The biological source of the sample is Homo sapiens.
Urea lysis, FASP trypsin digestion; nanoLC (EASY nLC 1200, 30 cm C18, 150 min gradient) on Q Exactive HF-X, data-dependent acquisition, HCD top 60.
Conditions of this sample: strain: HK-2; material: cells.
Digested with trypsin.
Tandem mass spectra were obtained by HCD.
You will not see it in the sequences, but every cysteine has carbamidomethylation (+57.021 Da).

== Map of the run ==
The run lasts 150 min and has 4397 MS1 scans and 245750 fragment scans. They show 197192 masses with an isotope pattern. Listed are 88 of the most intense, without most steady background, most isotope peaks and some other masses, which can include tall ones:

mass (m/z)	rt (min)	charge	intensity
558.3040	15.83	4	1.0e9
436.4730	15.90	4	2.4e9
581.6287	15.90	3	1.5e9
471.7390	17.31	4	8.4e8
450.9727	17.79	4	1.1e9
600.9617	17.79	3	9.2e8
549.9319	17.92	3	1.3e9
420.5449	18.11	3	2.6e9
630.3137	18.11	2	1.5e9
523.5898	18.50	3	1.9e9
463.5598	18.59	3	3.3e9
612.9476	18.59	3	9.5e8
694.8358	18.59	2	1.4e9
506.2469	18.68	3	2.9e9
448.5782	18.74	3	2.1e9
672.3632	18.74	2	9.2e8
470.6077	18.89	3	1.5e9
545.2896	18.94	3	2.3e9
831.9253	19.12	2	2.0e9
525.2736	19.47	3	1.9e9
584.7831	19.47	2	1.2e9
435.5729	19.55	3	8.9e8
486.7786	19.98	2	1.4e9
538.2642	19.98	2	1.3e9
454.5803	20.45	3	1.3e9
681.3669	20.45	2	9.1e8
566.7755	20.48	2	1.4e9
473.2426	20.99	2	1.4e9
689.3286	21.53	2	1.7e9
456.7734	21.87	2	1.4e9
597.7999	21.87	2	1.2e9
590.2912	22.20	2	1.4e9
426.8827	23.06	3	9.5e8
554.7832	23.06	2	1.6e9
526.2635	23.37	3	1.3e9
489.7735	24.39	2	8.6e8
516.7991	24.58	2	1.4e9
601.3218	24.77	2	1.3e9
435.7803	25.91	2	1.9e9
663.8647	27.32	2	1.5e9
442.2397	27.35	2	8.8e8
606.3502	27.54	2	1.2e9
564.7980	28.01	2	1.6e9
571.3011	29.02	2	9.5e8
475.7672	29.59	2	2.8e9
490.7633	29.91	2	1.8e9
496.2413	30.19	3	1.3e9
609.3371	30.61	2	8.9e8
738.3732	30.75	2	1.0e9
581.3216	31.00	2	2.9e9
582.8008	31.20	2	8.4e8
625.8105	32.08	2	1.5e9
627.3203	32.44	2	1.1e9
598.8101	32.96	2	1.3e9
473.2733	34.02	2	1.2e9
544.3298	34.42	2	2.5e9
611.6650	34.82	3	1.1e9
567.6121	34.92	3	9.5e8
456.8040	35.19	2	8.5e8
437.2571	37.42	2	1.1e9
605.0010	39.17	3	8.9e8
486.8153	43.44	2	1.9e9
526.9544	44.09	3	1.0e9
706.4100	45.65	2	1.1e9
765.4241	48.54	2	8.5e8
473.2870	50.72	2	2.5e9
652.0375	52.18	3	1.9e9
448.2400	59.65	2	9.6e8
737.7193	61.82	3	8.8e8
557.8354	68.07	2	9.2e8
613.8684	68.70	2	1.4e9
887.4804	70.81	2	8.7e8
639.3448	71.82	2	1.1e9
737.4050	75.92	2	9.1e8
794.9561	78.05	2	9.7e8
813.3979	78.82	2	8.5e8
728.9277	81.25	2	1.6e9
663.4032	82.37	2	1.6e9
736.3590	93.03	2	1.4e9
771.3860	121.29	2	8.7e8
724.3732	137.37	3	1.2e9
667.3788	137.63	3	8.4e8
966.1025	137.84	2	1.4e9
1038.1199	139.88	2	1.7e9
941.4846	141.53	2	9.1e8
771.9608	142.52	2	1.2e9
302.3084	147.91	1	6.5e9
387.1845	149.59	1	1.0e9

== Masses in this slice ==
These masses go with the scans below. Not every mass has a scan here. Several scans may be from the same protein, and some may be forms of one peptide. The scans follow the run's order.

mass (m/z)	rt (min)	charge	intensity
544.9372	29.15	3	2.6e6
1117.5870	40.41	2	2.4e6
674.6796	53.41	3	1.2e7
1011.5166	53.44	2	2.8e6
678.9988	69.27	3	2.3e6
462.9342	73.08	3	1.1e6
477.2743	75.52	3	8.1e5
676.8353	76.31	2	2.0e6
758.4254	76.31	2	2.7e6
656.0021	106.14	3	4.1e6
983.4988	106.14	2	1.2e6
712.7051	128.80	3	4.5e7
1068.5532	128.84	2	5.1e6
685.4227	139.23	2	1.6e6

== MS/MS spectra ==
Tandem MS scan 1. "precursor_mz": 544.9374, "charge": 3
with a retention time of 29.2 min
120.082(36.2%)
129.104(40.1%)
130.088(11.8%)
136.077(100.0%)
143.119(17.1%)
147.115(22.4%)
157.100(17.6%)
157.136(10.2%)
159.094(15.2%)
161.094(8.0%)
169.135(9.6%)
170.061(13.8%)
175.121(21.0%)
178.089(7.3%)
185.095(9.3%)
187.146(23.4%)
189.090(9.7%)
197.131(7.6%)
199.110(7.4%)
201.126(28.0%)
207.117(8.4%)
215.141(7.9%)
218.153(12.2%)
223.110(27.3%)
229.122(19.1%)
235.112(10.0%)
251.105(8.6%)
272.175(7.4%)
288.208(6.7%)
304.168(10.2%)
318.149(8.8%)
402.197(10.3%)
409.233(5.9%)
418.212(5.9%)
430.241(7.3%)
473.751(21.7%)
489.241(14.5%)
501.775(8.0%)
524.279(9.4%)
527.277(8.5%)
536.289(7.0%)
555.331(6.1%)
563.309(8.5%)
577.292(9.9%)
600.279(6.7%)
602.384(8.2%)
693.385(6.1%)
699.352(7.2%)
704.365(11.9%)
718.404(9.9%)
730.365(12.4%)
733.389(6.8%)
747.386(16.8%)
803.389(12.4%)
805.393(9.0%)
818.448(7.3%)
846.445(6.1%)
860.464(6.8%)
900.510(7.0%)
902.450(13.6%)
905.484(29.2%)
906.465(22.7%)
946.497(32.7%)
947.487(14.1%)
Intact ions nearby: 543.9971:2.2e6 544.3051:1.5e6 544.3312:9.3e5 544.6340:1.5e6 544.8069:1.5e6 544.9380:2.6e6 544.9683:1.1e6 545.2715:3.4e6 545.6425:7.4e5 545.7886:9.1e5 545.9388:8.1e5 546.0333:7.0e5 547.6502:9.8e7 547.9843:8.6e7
Fragment assignments: 120.08 (imm(F)), 129.10 (y1-H2O+), 130.09 (y1-NH3+), 136.08 (imm(Y)), 147.12 (y1+), 201.13 (y4-NH3++), 223.11 (a2+), 251.11 (b2+), 473.75 (y8++), 524.28 (y9++), 555.33 (y5+), 718.40 (y6+), 946.50 (y8+)
Proposed peptide: YSTSFTPMYHAVTK
Probability: 75%

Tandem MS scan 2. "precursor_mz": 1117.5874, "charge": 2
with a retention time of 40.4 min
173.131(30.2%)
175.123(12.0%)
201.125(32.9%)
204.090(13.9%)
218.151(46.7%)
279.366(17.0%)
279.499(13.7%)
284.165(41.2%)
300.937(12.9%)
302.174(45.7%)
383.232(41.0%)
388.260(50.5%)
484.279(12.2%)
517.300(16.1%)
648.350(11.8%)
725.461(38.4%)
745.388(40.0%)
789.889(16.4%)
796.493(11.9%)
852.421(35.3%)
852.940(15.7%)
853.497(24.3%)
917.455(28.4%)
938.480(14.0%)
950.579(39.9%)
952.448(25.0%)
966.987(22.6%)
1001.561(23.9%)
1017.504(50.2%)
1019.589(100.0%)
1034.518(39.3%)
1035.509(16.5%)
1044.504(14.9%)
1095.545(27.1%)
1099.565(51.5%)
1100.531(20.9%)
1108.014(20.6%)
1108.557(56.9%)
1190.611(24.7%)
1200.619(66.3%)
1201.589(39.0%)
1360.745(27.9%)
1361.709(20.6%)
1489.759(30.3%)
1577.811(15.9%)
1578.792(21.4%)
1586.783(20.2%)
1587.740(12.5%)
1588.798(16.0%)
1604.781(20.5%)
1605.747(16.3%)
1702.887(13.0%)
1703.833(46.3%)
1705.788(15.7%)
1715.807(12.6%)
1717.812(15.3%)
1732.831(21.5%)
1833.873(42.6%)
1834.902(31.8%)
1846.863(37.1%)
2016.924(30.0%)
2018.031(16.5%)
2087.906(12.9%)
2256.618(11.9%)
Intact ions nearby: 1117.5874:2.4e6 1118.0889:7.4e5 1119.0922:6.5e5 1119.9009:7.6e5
Fragment assignments: 173.13 (a2+), 201.13 (b2+), 218.15 (y2+), 284.17 (b3-H2O+), 302.17 (b3+), 383.23 (b4-H2O+), 388.26 (y4+), 484.28 (b5-H2O+), 517.30 (y5+), 648.35 (y6+), 745.39 (y14++), 917.46 (y17++), 952.45 (b18++), 966.99 (y18++), 1017.50 (y19++), 1034.52 (y10+), 1035.51 (b20-H2O++), 1044.50 (b10+), 1108.56 (prec-H2O++), 1190.61 (y11+), 1200.62 (b11+), 1360.75 (y13+), 1489.76 (y14+), 1586.78 (b15+), 1587.74 (y15-NH3+), 1604.78 (y15+), 1715.81 (y16-NH3+), 1717.81 (b16+), 1732.83 (y16+), 1833.87 (y17+), 1846.86 (b17+)
Proposed peptide: SITVTQDEGIRPSTTMEGLAK
Probability: 99%

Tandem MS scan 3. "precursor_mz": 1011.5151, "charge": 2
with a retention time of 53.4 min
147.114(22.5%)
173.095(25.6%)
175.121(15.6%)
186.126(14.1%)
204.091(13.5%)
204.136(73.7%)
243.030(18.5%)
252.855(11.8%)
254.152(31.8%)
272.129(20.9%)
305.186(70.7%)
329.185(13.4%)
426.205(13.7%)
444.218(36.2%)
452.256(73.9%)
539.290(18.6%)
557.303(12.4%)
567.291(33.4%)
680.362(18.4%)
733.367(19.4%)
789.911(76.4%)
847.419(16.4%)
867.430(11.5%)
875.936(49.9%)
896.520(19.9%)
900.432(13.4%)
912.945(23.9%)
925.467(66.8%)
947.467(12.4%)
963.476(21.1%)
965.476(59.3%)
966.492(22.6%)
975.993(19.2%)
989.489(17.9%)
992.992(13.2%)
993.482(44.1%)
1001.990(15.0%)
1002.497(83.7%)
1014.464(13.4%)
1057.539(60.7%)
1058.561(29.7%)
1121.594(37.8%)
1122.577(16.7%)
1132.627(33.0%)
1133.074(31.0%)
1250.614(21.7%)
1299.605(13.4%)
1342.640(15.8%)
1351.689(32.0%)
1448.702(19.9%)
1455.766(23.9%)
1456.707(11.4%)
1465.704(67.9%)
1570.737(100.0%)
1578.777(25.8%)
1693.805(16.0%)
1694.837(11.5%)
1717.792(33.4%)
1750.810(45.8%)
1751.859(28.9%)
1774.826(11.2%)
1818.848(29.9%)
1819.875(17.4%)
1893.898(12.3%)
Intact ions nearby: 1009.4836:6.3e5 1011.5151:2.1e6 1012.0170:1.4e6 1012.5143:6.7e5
Fragment assignments: 147.11 (y1+), 173.10 (b2+), 186.13 (y2-H2O+), 204.14 (y2+), 254.15 (b3-H2O+), 305.19 (y3+), 329.19 (b4+), 426.21 (b5-H2O+), 444.22 (b5+), 452.26 (y4+), 539.29 (b6-H2O+), 557.30 (b6+), 567.29 (y5+), 680.36 (y6+), 733.37 (y13++), 789.91 (y14++), 847.42 (y15++), 867.43 (y16-NH3++), 875.94 (y16++), 925.47 (y17++), 947.47 (y9-H2O+), 965.48 (y9+), 975.99 (y18++), 1002.50 (prec-H2O++), 1057.54 (b10+), 1121.59 (y10+), 1250.61 (y11+), 1342.64 (b13+), 1351.69 (y12+), 1448.70 (y13-NH3+), 1455.77 (b14+), 1465.70 (y13+), 1570.74 (b15+), 1578.78 (y14+), 1693.81 (y15+), 1717.79 (b16+), 1750.81 (y16+), 1818.85 (b17+)
Proposed peptide: ATVGDINTERPGMLDFTGK
Probability: 99%

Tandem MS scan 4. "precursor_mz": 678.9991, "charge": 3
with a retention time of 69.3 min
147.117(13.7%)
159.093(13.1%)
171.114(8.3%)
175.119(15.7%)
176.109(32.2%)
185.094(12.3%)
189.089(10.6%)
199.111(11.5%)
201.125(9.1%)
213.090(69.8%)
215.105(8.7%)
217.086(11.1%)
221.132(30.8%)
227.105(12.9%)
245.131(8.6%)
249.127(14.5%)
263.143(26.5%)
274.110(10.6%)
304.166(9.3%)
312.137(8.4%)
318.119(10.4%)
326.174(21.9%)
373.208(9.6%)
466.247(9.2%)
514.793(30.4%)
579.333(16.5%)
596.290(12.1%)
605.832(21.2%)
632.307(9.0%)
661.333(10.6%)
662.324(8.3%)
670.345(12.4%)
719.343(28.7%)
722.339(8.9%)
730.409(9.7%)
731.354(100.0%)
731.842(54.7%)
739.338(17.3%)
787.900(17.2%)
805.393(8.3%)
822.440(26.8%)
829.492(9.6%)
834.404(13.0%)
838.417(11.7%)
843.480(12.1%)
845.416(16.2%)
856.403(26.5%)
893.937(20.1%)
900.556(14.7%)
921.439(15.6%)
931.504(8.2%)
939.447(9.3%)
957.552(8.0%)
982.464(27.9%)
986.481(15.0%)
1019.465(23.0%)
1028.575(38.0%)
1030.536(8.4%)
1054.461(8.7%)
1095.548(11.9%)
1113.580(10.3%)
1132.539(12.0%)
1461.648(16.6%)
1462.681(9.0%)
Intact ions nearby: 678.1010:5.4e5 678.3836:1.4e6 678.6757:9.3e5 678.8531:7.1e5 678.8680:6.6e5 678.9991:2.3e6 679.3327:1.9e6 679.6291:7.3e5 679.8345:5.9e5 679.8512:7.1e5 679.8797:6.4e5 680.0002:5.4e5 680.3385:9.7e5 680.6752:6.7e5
Fragment assignments: 175.12 (y1+), 221.13 (a2+), 249.13 (b2+), 304.17 (y2+), 326.17 (PDI internal), 596.29 (y15+++), 632.31 (y10++), 662.32 (y5+), 719.34 (y6+), 722.34 (y12-H2O++), 731.35 (y12++), 787.90 (y13++), 845.42 (y14++), 856.40 (y7+), 893.94 (y15++), 1019.47 (y8+), 1132.54 (y9+)
Proposed peptide: FTPDIPTMLYHGTQEER
Probability: 99%

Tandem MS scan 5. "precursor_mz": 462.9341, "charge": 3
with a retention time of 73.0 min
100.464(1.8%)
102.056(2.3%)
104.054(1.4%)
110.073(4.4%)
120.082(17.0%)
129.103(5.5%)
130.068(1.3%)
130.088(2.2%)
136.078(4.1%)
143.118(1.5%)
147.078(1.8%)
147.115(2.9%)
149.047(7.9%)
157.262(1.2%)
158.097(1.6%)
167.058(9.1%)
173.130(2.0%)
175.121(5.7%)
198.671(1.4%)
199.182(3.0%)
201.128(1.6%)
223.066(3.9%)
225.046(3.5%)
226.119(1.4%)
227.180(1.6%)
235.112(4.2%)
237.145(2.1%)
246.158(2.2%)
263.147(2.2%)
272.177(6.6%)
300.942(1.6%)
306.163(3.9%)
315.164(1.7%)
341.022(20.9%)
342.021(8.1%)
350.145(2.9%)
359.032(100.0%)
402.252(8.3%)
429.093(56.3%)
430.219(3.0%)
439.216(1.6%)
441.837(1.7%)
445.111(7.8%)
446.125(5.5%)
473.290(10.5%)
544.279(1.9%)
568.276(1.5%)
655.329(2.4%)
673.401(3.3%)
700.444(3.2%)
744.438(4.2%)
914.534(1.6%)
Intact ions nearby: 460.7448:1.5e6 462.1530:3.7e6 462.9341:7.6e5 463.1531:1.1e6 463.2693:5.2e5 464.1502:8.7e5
Fragment assignments: 147.08 (a2+), 175.12 (y1+), 237.15 (y5++), 402.25 (y4+), 473.29 (y5+), 544.28 (b6+), 673.40 (y7+), 744.44 (y8+), 914.53 (y10+)
Proposed peptide: SSGLQAVASIAGGIR
Probability: 75%

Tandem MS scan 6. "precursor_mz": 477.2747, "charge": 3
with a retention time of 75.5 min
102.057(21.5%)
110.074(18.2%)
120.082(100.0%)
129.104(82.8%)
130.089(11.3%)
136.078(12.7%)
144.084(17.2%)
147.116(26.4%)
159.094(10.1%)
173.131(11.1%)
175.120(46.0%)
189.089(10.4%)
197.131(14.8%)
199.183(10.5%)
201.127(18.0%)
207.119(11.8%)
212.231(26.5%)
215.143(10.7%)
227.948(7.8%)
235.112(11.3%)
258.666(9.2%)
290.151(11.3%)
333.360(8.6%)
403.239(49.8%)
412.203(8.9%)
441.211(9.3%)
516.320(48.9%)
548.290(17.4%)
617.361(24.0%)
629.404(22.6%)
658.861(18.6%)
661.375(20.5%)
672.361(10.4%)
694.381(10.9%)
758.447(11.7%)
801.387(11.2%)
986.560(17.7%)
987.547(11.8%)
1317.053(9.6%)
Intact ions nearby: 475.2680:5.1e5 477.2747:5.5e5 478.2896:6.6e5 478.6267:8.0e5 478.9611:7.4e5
Fragment assignments: 102.06 (imm(E)), 173.13 (a2+), 175.12 (y1+), 201.13 (b2+), 258.67 (y4++), 290.15 (y2+), 516.32 (y4+), 629.40 (y5+), 658.86 (y11++), 672.36 (b6+), 758.45 (y6+), 986.56 (y8+)
Proposed peptide: ISDKDLELLLDR
Probability: 99%

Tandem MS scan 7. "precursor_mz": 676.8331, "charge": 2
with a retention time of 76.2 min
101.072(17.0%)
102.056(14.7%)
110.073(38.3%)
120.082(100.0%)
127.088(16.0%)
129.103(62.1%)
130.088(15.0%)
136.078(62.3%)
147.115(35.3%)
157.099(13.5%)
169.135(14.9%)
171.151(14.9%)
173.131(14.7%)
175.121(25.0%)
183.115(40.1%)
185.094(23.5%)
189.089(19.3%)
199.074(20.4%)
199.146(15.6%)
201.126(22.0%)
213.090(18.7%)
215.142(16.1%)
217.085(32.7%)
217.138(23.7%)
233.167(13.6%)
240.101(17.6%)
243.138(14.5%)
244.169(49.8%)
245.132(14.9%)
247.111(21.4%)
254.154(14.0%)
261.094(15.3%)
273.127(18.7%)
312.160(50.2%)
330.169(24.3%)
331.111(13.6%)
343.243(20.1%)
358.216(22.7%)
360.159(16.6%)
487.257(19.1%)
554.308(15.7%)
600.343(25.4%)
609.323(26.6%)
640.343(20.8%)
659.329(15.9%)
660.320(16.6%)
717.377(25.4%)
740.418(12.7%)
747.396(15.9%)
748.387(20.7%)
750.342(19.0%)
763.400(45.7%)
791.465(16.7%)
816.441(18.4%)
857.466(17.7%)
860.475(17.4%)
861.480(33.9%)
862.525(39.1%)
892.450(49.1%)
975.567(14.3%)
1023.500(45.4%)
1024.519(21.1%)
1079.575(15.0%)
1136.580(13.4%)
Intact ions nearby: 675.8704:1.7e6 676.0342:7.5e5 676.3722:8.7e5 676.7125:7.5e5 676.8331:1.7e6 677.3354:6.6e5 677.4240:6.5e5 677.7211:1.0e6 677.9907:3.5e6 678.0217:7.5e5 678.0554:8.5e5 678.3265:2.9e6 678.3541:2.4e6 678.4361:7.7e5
Fragment assignments: 102.06 (imm(E)), 129.10 (y1-H2O+), 130.09 (y1-NH3+), 136.08 (imm(Y)), 147.12 (y1+), 189.09 (a2+), 199.07 (b2-H2O+), 217.09 (b2+), 244.17 (y2+), 312.16 (b3-H2O+), 330.17 (b3+), 358.22 (y3+), 487.26 (y4+), 600.34 (y5+), 763.40 (y6+), 892.45 (y7+), 1023.50 (y8+), 1136.58 (y9+)
Proposed peptide: DTLMEYLENPK
Probability: 99%

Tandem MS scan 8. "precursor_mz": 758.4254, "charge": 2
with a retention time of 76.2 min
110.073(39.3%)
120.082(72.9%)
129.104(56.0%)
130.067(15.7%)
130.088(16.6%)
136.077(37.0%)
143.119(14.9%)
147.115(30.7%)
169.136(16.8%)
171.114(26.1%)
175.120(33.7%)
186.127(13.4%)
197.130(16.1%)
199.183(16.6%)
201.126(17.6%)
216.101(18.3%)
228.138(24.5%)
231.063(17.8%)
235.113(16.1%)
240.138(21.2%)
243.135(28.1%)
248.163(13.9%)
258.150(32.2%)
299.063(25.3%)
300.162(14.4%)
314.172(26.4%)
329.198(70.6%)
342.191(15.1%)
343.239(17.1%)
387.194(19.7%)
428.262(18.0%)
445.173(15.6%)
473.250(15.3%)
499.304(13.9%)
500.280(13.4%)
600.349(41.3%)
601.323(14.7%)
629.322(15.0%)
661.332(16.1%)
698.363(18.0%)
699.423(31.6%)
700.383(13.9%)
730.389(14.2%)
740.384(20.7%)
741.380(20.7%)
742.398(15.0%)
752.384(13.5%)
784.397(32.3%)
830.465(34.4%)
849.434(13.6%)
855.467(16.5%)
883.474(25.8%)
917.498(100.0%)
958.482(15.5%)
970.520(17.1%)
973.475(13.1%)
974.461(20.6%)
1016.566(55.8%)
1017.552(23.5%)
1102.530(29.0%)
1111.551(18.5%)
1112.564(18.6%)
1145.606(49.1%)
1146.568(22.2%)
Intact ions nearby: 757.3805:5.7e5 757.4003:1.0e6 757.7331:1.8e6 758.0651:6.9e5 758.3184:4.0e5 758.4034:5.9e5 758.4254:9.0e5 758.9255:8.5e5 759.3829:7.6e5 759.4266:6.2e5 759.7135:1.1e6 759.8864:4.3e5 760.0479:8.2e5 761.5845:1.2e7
Fragment assignments: 175.12 (y1+), 201.13 (b2+), 240.14 (b3-H2O+), 258.15 (b3+), 329.20 (y3+), 387.19 (SGLE internal), 428.26 (y4+), 499.30 (y5+), 500.28 (b5+), 600.35 (y6+), 699.42 (y7+), 830.47 (y8+), 917.50 (y9+), 1016.57 (y10+), 1017.55 (b10+), 1145.61 (y11+)
Proposed peptide: LSGLEVSMVTAVPGR
Probability: 99%

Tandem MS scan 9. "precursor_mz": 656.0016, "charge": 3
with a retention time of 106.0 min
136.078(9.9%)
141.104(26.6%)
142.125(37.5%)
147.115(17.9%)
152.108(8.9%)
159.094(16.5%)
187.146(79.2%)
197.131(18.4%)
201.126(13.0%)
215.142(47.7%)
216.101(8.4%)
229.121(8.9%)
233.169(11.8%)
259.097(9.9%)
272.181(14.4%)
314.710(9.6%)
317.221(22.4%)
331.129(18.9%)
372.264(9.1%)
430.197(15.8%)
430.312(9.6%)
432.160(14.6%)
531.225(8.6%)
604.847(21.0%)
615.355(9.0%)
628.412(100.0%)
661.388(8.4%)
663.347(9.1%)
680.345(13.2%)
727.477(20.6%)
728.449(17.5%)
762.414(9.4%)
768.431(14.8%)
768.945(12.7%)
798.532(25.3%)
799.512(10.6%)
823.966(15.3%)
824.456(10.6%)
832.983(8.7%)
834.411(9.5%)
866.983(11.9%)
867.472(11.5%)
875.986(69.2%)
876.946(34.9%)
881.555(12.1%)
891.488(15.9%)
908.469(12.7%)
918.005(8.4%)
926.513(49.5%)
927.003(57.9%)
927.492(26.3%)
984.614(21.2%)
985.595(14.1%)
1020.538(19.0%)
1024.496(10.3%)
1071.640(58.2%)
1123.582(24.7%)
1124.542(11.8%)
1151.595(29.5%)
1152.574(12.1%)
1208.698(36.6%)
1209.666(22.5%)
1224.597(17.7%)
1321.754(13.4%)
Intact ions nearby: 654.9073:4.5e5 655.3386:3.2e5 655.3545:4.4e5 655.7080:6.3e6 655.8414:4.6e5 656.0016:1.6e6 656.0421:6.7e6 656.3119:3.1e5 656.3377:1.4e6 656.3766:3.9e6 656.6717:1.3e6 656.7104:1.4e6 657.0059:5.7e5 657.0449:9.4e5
Fragment assignments: 136.08 (imm(Y)), 147.12 (y1+), 159.09 (imm(W)), 272.18 (a2+), 372.26 (y3+), 615.36 (y5+), 728.45 (y6+), 891.49 (y7+), 1020.54 (y8+), 1151.60 (y9+)
Proposed peptide: IWGEDTLMEYLENPKK
Probability: 85%

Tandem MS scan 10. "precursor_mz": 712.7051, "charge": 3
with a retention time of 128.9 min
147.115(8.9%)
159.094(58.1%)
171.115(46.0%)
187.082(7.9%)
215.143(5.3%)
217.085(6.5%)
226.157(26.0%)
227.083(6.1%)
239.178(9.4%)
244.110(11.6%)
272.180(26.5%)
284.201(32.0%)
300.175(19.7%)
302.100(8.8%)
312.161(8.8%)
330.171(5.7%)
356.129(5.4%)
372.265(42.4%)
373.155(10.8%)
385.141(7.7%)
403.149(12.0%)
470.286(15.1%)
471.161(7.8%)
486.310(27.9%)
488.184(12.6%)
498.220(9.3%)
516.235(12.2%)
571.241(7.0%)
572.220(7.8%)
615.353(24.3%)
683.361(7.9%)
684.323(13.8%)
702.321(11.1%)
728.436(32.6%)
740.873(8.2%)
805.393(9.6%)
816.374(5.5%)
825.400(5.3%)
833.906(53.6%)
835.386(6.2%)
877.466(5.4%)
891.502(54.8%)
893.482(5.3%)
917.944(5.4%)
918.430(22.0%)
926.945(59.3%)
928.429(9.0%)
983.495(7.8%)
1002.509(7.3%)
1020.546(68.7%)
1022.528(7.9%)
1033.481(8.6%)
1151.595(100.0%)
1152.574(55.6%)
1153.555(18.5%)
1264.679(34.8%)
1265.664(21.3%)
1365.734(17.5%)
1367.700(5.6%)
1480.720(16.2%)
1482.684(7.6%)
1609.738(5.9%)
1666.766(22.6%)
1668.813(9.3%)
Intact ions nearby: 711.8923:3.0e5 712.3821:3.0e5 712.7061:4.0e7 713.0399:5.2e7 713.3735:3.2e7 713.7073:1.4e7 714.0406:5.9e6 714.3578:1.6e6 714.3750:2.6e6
Against scan 9, the neutral mass is about 170.11 Da heavier. The peaks in common include scan 9's y1+, y3+, y5+, y6+, y7+, y8+ and y9+.
Fragment assignments: 147.12 (y1+), 159.09 (imm(W)), 171.12 (b2+), 215.14 (TL internal), 217.09 (DT internal), 226.16 (PK internal), 244.11 (WG internal), 272.18 (IW-CO internal), 284.20 (b3+), 300.18 (IW internal), 302.10 (GED internal), 312.16 (DTL-H2O internal), 330.17 (DTL internal), 372.27 (y3+), 373.16 (WGE internal), 403.15 (GEDT internal), 470.29 (b4+), 486.31 (y4+), 488.18 (WGED internal), 615.35 (y5+), 683.36 (y11++), 728.44 (y6+), 740.87 (y12++), 805.39 (y13++), 825.40 (y14-NH3++), 833.91 (y14++), 891.50 (y7+), 917.94 (y15-H2O++), 918.43 (y15-NH3++), 926.95 (y15++), 983.50 (y16++), 1002.51 (y8-H2O+), 1020.55 (y8+), 1151.60 (y9+), 1264.68 (y10+), 1365.73 (y11+), 1480.72 (y12+)
Proposed peptide: GIIWGEDTLMEYLENPKK
Probability: 99%

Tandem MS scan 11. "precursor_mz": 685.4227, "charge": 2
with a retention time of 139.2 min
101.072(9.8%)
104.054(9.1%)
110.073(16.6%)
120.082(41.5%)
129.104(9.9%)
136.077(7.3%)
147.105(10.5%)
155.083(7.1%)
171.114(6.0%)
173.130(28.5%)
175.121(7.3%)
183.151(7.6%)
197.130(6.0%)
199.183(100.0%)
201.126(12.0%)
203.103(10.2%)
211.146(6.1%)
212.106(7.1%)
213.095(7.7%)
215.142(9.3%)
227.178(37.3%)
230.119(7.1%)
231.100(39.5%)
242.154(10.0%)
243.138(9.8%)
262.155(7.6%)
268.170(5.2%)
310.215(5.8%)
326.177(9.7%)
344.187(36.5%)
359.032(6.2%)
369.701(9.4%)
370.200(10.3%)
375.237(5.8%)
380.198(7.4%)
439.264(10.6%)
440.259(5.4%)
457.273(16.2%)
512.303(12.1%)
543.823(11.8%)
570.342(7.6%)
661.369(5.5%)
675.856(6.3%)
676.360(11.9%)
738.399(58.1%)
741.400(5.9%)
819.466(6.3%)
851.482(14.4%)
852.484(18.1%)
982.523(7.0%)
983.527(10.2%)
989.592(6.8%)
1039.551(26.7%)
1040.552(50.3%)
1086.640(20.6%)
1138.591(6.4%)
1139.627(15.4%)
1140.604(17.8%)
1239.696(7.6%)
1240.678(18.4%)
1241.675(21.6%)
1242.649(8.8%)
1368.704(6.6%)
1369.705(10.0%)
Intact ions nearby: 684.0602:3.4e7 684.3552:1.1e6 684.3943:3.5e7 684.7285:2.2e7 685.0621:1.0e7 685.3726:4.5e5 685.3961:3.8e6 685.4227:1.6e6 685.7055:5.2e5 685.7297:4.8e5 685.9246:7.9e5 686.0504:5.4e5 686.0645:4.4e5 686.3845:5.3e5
Fragment assignments: 120.08 (imm(F)), 171.11 (b2+), 175.12 (y1+), 543.82 (y10++), 819.47 (y7+), 989.59 (y9+), 1086.64 (y10+)
Proposed peptide: GIIPGLSSIFLPR
Probability: 45%

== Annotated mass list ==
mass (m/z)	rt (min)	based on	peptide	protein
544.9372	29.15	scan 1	YSTSFTPMYHAVTK (uncertain)	GSR, if the peptide is right
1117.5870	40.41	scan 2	SITVTQDEGIRPSTTMEGLAK	ACAA1
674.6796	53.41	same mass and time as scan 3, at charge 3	ATVGDINTERPGMLDFTGK	DBI
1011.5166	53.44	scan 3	ATVGDINTERPGMLDFTGK	DBI
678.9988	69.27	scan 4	FTPDIPTMLYHGTQEER	HELLS
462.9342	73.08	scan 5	SSGLQAVASIAGGIR (uncertain)	ACAA1, if the peptide is right
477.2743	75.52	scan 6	ISDKDLELLLDR	HELLS
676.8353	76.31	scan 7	DTLMEYLENPK	CYCS
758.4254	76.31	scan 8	LSGLEVSMVTAVPGR	GSR
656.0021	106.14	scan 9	IWGEDTLMEYLENPKK	CYCS
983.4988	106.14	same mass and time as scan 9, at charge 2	IWGEDTLMEYLENPKK	CYCS
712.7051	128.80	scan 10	GIIWGEDTLMEYLENPKK	CYCS
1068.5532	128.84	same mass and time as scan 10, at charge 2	GIIWGEDTLMEYLENPKK	CYCS
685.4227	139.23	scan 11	GIIPGLSSIFLPR (only a guess)	SLC30A6, if the peptide is right

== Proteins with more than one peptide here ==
- Scans 4 and 6: 2 peptides of Lymphoid-specific helicase (HELLS, Q9NRZ9). These scans cover residues 293-309 and 792-803 of its 838 residues.
- Scans 7, 9 and 10: 3 peptides of Cytochrome c (CYCS, P99999). These scans cover residues 57-74 of its 105 residues.